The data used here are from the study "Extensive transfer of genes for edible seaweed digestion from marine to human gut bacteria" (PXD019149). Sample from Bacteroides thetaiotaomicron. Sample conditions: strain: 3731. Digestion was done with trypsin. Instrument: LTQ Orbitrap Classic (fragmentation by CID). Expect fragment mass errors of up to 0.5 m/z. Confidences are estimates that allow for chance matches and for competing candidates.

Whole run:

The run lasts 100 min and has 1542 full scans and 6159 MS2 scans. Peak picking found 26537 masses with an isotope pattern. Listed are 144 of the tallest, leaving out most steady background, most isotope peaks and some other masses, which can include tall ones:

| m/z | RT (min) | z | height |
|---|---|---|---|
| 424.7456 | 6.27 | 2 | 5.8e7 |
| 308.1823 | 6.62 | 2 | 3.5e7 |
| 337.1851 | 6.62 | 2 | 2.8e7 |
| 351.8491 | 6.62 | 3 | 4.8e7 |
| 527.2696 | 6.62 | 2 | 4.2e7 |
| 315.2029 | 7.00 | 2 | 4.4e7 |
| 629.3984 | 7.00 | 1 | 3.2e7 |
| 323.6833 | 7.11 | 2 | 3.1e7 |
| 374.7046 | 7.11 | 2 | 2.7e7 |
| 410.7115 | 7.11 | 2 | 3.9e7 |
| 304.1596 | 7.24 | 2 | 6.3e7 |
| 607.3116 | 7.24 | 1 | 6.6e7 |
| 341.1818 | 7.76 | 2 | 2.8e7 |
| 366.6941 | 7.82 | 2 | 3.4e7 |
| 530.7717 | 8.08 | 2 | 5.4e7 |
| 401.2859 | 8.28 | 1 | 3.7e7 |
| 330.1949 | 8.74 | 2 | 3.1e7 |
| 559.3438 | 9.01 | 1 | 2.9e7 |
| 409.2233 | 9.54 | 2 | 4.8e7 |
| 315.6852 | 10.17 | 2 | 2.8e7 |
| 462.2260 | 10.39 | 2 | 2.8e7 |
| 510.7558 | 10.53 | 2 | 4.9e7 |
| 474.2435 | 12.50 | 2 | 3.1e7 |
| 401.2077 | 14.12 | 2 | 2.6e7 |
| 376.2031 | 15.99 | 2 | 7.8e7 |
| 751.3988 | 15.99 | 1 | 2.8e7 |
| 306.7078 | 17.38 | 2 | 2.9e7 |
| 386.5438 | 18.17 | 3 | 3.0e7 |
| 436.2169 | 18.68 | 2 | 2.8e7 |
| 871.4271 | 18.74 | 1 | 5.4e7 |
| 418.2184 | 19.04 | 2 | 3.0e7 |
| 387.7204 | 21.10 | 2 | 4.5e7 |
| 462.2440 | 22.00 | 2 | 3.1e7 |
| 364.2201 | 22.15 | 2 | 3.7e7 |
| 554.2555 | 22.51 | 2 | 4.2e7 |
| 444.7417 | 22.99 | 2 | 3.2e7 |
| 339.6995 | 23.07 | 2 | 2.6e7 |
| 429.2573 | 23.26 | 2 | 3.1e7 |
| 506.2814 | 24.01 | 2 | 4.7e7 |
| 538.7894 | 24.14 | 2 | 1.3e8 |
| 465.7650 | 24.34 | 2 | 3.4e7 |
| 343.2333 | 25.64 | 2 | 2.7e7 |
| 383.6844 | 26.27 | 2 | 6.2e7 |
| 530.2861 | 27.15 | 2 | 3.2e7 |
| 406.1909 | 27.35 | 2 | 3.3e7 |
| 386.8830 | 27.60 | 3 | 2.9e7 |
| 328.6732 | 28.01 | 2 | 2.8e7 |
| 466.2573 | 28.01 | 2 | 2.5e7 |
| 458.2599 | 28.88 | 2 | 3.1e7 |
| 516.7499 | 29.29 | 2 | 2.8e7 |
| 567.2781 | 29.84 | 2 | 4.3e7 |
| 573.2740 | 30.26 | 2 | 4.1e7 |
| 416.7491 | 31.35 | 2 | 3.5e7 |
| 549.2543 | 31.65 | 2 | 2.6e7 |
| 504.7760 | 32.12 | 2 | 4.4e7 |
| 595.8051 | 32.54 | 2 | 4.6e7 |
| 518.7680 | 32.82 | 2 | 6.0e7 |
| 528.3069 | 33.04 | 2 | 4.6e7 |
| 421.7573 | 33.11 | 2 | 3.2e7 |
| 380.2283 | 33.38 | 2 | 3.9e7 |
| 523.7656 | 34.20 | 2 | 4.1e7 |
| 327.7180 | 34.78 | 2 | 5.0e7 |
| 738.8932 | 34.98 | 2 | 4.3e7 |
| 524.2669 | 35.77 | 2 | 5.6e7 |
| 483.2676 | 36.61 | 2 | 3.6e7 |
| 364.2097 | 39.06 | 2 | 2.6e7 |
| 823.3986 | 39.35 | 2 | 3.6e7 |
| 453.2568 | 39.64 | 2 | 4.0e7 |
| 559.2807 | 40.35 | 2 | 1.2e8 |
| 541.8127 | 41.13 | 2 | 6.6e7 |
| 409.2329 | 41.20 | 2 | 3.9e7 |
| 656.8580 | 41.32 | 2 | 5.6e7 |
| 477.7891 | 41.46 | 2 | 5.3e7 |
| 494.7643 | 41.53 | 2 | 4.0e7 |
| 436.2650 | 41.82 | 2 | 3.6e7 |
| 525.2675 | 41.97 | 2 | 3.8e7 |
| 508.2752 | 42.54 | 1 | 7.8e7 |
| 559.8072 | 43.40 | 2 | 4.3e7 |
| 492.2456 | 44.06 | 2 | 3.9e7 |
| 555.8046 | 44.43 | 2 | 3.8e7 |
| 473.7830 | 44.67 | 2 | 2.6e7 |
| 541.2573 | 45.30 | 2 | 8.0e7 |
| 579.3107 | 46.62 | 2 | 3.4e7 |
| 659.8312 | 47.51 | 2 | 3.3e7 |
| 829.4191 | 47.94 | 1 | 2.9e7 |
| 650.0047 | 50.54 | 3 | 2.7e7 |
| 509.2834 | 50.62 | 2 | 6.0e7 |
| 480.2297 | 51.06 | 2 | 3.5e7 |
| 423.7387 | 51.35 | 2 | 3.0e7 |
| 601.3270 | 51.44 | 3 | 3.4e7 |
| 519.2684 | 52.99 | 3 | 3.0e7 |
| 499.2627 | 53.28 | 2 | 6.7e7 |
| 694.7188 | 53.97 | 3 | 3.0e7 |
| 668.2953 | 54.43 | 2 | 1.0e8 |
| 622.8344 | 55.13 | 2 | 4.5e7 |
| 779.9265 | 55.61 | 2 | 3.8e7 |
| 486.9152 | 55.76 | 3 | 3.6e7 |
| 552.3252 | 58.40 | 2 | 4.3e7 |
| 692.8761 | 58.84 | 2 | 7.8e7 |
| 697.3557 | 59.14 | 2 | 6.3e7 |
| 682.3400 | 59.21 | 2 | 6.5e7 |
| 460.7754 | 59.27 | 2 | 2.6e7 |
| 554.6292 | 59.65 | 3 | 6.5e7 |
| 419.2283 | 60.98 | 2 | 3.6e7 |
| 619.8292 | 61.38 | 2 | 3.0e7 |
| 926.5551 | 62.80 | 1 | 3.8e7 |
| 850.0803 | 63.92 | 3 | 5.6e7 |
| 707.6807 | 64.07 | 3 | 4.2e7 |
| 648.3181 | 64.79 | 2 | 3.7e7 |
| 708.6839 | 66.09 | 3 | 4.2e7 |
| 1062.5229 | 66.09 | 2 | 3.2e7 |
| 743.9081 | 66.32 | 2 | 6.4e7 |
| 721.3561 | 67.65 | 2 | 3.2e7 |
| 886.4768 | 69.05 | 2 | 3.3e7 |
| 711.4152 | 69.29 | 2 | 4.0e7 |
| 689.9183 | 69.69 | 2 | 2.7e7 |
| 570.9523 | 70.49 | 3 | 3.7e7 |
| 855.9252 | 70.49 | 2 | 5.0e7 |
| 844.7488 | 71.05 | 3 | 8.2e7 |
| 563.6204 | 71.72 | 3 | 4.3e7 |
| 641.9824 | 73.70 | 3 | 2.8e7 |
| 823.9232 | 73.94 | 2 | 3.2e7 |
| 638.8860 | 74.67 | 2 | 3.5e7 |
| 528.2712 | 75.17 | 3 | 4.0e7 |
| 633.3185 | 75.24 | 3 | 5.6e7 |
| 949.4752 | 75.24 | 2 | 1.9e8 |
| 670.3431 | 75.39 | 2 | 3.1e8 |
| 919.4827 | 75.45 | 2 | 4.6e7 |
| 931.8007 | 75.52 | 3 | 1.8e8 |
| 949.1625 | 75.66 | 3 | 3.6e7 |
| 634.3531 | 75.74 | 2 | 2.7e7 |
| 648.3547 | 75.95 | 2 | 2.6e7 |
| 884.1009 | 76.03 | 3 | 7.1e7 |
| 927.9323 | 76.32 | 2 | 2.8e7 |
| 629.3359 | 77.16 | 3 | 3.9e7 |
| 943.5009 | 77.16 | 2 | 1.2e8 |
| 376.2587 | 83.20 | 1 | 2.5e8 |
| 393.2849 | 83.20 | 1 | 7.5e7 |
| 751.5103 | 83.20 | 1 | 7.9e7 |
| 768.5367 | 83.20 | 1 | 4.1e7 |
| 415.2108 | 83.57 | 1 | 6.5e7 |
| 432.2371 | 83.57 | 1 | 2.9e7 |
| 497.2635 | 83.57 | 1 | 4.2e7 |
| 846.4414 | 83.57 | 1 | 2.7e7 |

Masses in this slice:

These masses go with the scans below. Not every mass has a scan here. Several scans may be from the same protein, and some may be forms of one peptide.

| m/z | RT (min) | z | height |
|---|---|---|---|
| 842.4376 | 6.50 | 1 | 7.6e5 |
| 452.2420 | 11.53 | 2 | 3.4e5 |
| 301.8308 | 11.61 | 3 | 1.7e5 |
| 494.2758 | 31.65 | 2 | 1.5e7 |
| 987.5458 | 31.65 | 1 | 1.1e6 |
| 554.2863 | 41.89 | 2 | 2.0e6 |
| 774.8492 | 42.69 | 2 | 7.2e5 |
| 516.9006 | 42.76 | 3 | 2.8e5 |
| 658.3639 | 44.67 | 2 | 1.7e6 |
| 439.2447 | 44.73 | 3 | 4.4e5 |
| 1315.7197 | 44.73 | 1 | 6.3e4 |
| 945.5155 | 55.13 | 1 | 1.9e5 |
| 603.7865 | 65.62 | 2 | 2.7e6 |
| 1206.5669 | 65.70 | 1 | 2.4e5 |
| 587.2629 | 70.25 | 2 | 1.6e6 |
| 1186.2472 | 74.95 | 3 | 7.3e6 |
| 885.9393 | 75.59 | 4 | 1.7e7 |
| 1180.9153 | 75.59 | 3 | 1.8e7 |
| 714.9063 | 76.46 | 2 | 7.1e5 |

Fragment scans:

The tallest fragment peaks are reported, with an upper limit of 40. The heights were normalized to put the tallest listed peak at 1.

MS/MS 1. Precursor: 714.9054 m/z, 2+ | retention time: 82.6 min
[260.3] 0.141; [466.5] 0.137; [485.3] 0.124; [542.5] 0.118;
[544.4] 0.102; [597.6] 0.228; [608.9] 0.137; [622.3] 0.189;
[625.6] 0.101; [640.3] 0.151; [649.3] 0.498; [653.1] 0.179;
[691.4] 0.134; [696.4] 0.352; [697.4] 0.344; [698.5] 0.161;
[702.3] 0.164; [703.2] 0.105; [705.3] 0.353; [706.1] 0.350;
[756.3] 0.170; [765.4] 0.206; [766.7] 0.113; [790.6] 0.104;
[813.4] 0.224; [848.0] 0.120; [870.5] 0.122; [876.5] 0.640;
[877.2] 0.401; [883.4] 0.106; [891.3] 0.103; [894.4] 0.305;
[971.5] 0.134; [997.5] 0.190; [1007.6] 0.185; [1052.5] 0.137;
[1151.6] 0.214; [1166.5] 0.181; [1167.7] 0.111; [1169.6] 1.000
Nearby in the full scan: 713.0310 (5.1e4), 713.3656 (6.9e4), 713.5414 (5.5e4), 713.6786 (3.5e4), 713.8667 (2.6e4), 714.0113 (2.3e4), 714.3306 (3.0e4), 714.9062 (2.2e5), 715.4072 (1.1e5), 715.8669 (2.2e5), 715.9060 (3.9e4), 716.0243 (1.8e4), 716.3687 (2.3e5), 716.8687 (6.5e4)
Suggested sequence: SAAAAIEAAGGTVVKL, good, 90%
Peaks accounted for: b14 = 1169.6, b15++ = 649.3, b10 = 813.4, b14-H2O = 1151.6, b9 = 756.3, y2 = 260.3, b13-H2O = 1052.5, b12 = 971.5, b6 = 485.3, b11 = 870.5

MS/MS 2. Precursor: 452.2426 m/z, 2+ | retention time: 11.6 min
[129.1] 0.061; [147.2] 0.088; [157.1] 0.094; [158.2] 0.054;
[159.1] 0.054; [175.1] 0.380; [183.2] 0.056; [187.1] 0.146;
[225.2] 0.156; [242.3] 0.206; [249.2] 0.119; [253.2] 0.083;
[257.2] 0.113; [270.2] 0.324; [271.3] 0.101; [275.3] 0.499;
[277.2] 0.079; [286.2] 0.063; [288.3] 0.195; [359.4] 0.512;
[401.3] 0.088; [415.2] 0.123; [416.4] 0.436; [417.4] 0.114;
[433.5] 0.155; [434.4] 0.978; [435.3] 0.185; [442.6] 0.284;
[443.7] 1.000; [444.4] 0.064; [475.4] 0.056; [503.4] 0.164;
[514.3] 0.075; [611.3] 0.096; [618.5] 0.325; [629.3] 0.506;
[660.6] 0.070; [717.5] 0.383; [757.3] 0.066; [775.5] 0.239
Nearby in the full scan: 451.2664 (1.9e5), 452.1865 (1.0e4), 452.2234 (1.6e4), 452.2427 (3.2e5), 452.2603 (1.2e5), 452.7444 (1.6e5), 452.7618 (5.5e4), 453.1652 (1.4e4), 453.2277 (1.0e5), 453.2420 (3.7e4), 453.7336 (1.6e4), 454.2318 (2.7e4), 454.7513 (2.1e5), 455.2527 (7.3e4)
Suggested sequence: GEVDLDKK, firm, 99%
Peaks accounted for: precursor-H2O++ = 443.7, y6++ = 359.4, b6 = 629.3, y2 = 275.3, y6 = 717.5, y5 = 618.5, y4 = 503.4, b2 = 187.1, y2-H2O = 257.2, b6-H2O = 611.3, b4 = 401.3, y1 = 147.2, b5 = 514.3, b7 = 757.3, b3 = 286.2, y1-H2O = 129.1, a2 = 159.1

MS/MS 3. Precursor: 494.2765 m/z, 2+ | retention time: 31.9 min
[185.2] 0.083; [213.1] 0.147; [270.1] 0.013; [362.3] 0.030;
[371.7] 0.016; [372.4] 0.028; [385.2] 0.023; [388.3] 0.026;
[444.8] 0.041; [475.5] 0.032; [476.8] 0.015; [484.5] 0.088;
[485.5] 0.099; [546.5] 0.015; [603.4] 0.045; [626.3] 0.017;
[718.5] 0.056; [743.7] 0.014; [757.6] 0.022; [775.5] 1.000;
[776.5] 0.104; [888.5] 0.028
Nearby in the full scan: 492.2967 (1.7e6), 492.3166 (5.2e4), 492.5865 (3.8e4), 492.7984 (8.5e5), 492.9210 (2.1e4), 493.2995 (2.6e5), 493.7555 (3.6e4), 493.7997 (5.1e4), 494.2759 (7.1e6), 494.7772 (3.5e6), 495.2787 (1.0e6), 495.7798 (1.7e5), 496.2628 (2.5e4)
Suggested sequence: VLGN[Deamidated]GALTNK, firm, 99%
Peaks accounted for: y8 = 775.5, b2 = 213.1, y8 13C = 776.5, precursor-H2O++ = 485.5, a2 = 185.2, y7 = 718.5, y6 = 603.4, y9++ = 444.8, y4 = 475.5, y3 = 362.3, y9 = 888.5, y8++ = 388.3, b4 = 385.2, y8-H2O = 757.6, b7 = 626.3

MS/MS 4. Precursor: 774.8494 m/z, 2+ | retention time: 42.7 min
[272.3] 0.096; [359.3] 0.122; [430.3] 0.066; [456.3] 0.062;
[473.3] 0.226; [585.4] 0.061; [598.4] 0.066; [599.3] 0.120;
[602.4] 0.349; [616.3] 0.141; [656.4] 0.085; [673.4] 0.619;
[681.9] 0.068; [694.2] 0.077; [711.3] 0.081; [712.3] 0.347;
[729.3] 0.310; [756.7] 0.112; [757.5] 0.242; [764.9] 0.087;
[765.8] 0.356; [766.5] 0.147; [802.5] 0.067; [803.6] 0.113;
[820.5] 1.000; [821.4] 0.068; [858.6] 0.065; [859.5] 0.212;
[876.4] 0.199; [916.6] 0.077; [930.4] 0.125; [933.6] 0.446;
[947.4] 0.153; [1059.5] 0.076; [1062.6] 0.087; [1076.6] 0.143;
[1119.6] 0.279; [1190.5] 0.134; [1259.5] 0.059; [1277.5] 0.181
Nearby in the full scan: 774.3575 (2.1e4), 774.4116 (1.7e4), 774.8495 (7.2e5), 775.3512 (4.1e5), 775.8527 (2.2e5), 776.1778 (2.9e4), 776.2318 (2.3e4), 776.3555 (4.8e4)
Suggested sequence: ADNEGEIFAENSPR, firm, 99%
Peaks accounted for: y7 = 820.5, y6 = 673.4, y8 = 933.6, precursor-H2O++ = 765.8, y5 = 602.4, b7-NH3 = 712.3, b7 = 729.3, y10 = 1119.6, y4 = 473.3, b8-NH3 = 859.5, b8 = 876.4, b12 = 1277.5, b9 = 947.4, b10 = 1076.6, b6 = 616.3, b11 = 1190.5, b9-NH3 = 930.4, y3 = 359.3, b6-NH3 = 599.3, y2 = 272.3, y9 = 1062.6, y6-NH3 = 656.4, b7-H2O = 711.3, y8-NH3 = 916.6, b10-NH3 = 1059.5, y7 13C = 821.4, y12++ = 681.9, y7-H2O = 802.5, b4 = 430.3, b6-H2O = 598.4, b8-H2O = 858.6, y4-NH3 = 456.3, y5-NH3 = 585.4

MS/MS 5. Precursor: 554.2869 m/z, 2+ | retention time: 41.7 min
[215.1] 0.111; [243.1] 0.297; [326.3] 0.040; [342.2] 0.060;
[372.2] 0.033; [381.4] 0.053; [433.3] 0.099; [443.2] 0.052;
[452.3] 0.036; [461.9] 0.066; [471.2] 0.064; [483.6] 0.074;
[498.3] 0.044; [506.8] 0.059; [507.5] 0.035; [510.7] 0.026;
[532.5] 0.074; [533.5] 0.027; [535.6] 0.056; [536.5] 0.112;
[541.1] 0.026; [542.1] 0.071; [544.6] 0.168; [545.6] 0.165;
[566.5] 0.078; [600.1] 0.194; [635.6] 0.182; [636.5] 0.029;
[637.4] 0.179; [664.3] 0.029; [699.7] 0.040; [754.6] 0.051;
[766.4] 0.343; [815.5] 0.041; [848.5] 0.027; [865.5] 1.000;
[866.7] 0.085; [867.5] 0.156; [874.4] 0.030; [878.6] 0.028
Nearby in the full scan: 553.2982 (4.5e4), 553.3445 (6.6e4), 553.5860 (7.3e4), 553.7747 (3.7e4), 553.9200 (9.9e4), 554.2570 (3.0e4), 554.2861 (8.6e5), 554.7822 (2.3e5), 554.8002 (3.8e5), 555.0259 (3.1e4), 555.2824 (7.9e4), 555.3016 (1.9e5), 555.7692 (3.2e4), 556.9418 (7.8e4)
Suggested sequence: LEVEANAFSK, firm, 99%
Peaks accounted for: y8 = 865.5, y7 = 766.4, b2 = 243.1, y6 = 637.4, a2 = 215.1, y8++ = 433.3, y5 = 566.5, b4 = 471.2, b3 = 342.2, y3 = 381.4, a4 = 443.2, y4 = 452.3, b8 = 874.4, y8-NH3 = 848.5

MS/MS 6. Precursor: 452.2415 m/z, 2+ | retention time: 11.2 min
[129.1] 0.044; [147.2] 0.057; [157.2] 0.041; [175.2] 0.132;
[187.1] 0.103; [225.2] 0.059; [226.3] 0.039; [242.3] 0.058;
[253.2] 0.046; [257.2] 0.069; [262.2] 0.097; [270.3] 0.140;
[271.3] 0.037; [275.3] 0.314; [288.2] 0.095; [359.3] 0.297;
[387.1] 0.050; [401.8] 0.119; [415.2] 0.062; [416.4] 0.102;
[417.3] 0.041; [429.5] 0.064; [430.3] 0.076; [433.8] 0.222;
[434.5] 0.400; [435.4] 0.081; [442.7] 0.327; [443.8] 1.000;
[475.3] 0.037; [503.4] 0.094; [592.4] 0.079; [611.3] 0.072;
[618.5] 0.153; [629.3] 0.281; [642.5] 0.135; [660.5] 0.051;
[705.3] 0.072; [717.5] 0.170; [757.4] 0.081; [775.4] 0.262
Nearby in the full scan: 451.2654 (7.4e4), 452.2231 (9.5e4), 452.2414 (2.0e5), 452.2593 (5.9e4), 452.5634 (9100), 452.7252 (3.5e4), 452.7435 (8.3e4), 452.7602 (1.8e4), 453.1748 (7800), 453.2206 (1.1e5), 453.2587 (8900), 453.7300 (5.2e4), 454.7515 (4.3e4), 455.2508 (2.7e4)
Same precursor as scan 2 and at about the same time. The peaks in common include scan 2's b6, b7, y1, y2, y4, y5, y6 and y6++.
Suggested sequence: GEVDLDKK, firm, 99%
Peaks accounted for: y2 = 275.3, y6++ = 359.3, b6 = 629.3, y6 = 717.5, y5 = 618.5, b2 = 187.1, y4 = 503.4, b7 = 757.4, b6-H2O = 611.3, y2-H2O = 257.2, y1 = 147.2, y1-H2O = 129.1

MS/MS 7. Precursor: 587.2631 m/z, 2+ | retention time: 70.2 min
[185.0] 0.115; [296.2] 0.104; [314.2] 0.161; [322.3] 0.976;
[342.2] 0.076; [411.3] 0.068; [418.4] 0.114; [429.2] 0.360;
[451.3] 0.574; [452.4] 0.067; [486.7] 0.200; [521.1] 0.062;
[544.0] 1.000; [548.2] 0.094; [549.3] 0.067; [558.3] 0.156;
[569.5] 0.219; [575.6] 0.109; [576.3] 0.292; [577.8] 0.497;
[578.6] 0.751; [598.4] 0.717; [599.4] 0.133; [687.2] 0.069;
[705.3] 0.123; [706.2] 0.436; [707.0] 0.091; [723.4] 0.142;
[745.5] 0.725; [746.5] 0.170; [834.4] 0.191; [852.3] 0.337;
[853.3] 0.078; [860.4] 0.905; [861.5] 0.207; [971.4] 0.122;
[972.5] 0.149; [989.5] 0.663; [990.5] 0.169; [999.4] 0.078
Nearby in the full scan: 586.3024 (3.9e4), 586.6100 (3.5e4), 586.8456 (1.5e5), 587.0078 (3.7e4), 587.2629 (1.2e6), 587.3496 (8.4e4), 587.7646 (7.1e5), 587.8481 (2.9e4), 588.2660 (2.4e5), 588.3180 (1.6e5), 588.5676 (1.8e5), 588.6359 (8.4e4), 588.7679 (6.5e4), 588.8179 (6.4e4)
Suggested sequence: SPEDFFEFR, firm, 99%
Peaks accounted for: y8++ = 544.0, y2 = 322.3, y6 = 860.4, precursor-H2O++ = 578.6, y5 = 745.5, y4 = 598.4, y7 = 989.5, y3 = 451.3, b4 = 429.2, b7 = 852.3, b5 = 576.3, y6 13C = 861.5, b7-H2O = 834.4, y5 13C = 746.5, y7 13C = 990.5, b3 = 314.2, b5-H2O = 558.3, y7-NH3 = 972.5, b6 = 723.4, y4 13C = 599.4, b6-H2O = 705.3, a8 or y7-H2O = 971.4, b2 = 185.0, b3-H2O = 296.2, b8 = 999.4, b7 13C = 853.3, b4-H2O = 411.3, y3 13C = 452.4

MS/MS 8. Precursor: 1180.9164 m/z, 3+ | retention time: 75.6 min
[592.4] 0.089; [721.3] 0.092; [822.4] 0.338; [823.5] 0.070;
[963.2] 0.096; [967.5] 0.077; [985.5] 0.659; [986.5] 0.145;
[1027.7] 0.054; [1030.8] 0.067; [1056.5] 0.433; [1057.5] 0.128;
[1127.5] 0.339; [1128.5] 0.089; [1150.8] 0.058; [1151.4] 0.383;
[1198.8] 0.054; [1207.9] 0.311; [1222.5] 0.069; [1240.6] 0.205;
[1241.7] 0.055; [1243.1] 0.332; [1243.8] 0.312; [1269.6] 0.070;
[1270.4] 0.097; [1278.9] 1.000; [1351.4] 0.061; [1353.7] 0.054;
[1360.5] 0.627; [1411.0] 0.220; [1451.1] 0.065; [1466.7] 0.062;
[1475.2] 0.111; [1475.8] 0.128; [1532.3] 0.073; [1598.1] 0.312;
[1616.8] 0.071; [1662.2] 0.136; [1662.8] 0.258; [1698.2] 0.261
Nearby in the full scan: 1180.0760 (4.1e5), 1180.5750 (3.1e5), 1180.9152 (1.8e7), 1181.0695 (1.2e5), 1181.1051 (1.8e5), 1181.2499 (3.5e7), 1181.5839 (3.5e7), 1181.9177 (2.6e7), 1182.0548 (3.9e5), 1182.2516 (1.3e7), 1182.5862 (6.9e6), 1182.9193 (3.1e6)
Suggested sequence: ILVISDSKEPEYLEGEGAEQILAAYTENMEAK, firm, 99%
Peaks accounted for: b24++ or y23++ = 1278.9, y8 = 985.5, b25++ = 1360.5, y9 = 1056.5, b21++ = 1151.4, y10 = 1127.5, y7 = 822.4, b23++ = 1243.1, b29++ = 1598.1, b22++ = 1207.9, b31++ = 1698.2, b26++ = 1411.0, y11 = 1240.6, y8 13C = 986.5, b30++ = 1662.2, y9 13C = 1057.5, b27++ = 1475.2, y18++ = 963.2, y6 = 721.3, y5 = 592.4, y10 13C = 1128.5, b28++ = 1532.3, b14 = 1616.8, y7 13C = 823.5, b19++ = 1030.8, y26++ = 1451.1, b25-H2O++ = 1351.4, y11 13C = 1241.7, y12 = 1353.7, y19++ = 1027.7, b22-H2O++ = 1198.8

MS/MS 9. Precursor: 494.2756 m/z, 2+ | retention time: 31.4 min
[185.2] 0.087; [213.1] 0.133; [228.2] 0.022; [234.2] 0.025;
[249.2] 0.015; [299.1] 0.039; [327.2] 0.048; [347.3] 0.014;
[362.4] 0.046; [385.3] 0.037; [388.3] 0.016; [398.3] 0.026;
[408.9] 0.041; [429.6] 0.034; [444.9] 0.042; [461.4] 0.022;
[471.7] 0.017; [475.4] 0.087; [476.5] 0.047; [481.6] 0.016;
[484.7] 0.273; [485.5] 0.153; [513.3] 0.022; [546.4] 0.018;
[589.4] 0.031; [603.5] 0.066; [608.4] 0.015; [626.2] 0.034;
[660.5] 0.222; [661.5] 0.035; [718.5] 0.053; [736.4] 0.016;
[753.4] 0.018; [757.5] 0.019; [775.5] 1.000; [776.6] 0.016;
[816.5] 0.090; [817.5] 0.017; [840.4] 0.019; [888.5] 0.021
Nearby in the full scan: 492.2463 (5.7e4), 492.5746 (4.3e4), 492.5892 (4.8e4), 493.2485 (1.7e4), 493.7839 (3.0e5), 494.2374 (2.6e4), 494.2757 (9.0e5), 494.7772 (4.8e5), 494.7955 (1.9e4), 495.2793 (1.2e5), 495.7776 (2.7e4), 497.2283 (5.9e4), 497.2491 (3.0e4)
Same precursor as scan 3 and at about the same time. Shared peaks include scan 3's b4, y3, y4, y6, y7, y8, y9 and y9++.
Suggested sequence: VLGN[Deamidated]GALTNK, firm, 99%
Peaks accounted for: y8 = 775.5, b2 = 213.1, y4 = 475.4, a2 = 185.2, y6 = 603.5, y7 = 718.5, y3 = 362.4, y9++ = 444.9, b4 = 385.3, b6 = 513.3, y9 = 888.5, y8 13C = 776.6

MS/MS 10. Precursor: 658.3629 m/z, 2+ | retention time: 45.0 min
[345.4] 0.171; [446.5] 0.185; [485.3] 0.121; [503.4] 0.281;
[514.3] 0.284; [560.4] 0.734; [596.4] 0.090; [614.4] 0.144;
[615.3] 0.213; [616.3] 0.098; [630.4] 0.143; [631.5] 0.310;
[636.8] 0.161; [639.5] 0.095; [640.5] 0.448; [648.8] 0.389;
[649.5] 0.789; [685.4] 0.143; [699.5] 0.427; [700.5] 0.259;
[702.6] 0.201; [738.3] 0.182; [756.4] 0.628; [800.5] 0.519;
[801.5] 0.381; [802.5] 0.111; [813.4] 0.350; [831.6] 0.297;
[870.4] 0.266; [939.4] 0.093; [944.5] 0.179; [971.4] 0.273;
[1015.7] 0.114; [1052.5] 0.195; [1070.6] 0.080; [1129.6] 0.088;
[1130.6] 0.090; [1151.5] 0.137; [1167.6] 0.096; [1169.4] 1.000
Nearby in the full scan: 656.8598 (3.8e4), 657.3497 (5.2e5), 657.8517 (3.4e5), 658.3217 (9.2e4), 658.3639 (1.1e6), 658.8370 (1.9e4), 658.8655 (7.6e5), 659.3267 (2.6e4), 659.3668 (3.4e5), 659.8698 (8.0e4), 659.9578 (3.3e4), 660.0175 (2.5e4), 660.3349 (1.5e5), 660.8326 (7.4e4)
Compared with scan 1, the neutral mass is about 113.09 Da lighter. Shared peaks include that scan's b6, b9, b10, b11 and b12.
Suggested sequence: SAAAAIEAAGGTVVK, firm, 99%
Peaks accounted for: precursor-H2O++ = 649.5, y6 = 560.4, b9 = 756.4, b10 = 813.4, y7 = 631.5, y9 = 831.6, y5 = 503.4, b12 = 971.4, b11 = 870.4, y8 = 702.6, b13-H2O = 1052.5, y4 = 446.5, y10 = 944.5, y3 = 345.4, b7 = 614.4, b8 = 685.4, b6 = 485.3, y11 = 1015.7, b7-H2O = 596.4, b13 = 1070.6

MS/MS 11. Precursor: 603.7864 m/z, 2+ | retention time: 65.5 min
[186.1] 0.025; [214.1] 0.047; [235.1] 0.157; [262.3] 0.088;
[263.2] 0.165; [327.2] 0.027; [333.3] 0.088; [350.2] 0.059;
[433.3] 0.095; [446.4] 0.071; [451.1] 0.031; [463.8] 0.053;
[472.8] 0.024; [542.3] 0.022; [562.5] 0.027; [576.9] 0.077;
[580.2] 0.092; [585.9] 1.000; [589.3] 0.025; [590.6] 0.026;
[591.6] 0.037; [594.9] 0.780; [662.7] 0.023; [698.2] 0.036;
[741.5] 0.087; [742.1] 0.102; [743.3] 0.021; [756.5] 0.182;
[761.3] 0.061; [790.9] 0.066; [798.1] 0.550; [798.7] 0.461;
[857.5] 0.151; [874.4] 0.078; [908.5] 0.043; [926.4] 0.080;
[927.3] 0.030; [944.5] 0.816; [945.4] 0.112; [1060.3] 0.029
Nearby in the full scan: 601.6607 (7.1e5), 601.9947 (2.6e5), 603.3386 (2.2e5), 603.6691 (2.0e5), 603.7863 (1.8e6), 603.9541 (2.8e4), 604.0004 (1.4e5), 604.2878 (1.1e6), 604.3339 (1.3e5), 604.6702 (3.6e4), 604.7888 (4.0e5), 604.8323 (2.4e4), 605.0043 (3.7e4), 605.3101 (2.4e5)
Suggested sequence: DFSTFYLADK, firm, 99%
Peaks accounted for: y8 = 944.5, precursor-H2O++ = 594.9, y6 = 756.5, b2 = 263.2, a2 = 235.1, y7 = 857.5, y8 13C = 945.4, b4-H2O = 433.3, b5-H2O = 580.2, y3 = 333.3, y2 = 262.3, y8-H2O = 926.4, b7 = 874.4, y4 = 446.4, b6 = 761.3, b3 = 350.2, y8-H2O++ = 463.8, b4 = 451.1, y8-H2O 13C = 927.3, y8++ = 472.8

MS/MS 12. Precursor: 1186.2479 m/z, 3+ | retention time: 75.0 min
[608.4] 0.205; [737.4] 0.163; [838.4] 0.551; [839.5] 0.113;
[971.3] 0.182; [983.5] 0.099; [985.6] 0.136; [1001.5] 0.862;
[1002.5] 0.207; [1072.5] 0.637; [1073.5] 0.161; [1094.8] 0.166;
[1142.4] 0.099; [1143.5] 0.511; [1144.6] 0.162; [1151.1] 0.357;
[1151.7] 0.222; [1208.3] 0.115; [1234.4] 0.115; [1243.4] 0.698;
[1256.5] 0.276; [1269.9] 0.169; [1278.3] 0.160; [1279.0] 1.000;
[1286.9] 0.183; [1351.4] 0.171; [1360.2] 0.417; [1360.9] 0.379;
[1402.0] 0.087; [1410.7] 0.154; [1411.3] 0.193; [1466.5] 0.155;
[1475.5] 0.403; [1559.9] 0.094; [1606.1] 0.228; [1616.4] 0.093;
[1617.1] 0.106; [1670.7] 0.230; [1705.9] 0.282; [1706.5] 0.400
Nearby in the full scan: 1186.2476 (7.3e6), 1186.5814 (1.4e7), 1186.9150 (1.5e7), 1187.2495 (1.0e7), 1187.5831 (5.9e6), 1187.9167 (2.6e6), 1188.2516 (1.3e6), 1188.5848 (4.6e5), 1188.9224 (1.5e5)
Relative to scan 8, the neutral mass is about 15.99 Da heavier. Shared peaks include that scan's b21++, b23++, b25++, b26++ and b27++. Shifted by that mass, divided by the ion's charge: scan 8's b29++ to 1606.1, b30++ to 1670.7, b31++ to 1705.9, y5 to 608.4, y6 to 737.4.
Suggested sequence: ILVISDSKEPEYLEGEGAEQILAAYTENM[Oxidation]EAK, firm, 99%
Peaks accounted for: b24++ = 1279.0, y8 = 1001.5, b23++ = 1243.4, y9 = 1072.5, y7 = 838.4, y10 = 1143.5, b25++ = 1360.2, b27++ = 1475.5, b21++ = 1151.1, b31++ = 1705.9, y11 = 1256.5, b30++ = 1670.7, b29++ = 1606.1, y8 13C = 1002.5, y5 = 608.4, y23++ = 1286.9, y18++ = 971.3, y24++ or b25-H2O++ = 1351.4, b24-H2O++ = 1269.9, b20++ = 1094.8, y6 = 737.4, y10 13C = 1144.6, y9 13C = 1073.5, b26++ = 1410.7, b9 = 985.6, b23-H2O++ = 1234.4, y8-H2O = 983.5, y28++ = 1559.9, y29++ = 1616.4, b26-H2O++ = 1402.0

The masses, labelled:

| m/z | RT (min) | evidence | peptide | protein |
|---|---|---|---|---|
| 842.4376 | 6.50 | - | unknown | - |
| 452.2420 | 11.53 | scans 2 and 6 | GEVDLDKK | DUF4251 domain-containing protein (A0A0N7IAA8) |
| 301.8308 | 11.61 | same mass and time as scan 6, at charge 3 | GEVDLDKK | DUF4251 domain-containing protein (A0A0N7IAA8) |
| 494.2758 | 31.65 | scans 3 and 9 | VLGN[Deamidated]GALTNK | rplO |
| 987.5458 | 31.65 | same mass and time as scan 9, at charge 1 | VLGN[Deamidated]GALTNK | rplO |
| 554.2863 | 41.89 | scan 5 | LEVEANAFSK | rplO |
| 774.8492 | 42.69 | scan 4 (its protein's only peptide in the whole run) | ADNEGEIFAENSPR | DUF4834 family protein (A0AAW4ZG59) (rests on one peptide) |
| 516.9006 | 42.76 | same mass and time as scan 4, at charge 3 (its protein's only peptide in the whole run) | ADNEGEIFAENSPR | DUF4834 family protein (A0AAW4ZG59) (rests on one peptide) |
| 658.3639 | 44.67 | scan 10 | SAAAAIEAAGGTVVK | rplO |
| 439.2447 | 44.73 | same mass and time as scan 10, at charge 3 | SAAAAIEAAGGTVVK | rplO |
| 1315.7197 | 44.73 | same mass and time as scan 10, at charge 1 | SAAAAIEAAGGTVVK | rplO |
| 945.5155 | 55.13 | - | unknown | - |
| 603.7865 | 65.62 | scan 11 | DFSTFYLADK | DUF4136 domain-containing protein (A0A0N7IAU0) |
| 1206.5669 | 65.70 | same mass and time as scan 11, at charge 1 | DFSTFYLADK | DUF4136 domain-containing protein (A0A0N7IAU0) |
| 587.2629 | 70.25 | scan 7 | SPEDFFEFR | DUF4251 domain-containing protein (A0A0N7IAA8) |
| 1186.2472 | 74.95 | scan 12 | ILVISDSKEPEYLEGEGAEQILAAYTENM[Oxidation]EAK | DUF4136 domain-containing protein (A0A0N7IAU0) |
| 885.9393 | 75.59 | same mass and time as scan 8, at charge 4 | ILVISDSKEPEYLEGEGAEQILAAYTENMEAK | DUF4136 domain-containing protein (A0A0N7IAU0) |
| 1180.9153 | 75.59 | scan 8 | ILVISDSKEPEYLEGEGAEQILAAYTENMEAK | DUF4136 domain-containing protein (A0A0N7IAU0) |
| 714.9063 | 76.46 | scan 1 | SAAAAIEAAGGTVVKL | rplO |

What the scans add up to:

- Scans 1, 3, 5, 9 and 10: 4 peptides of Large ribosomal subunit protein uL15 (rplO, Q8A495). These scans cover residues 113-148 of its 148 residues.
- Scans 2, 6 and 7: 2 peptides of DUF4251 domain-containing protein (DW011_15595, A0A0N7IAA8). These scans cover residues 124-132 and 157-164 of its 164 residues.
- Scans 8, 11 and 12: 2 peptides of DUF4136 domain-containing protein (DW011_12390, A0A0N7IAU0). These scans cover residues 44-85 of its 210 residues.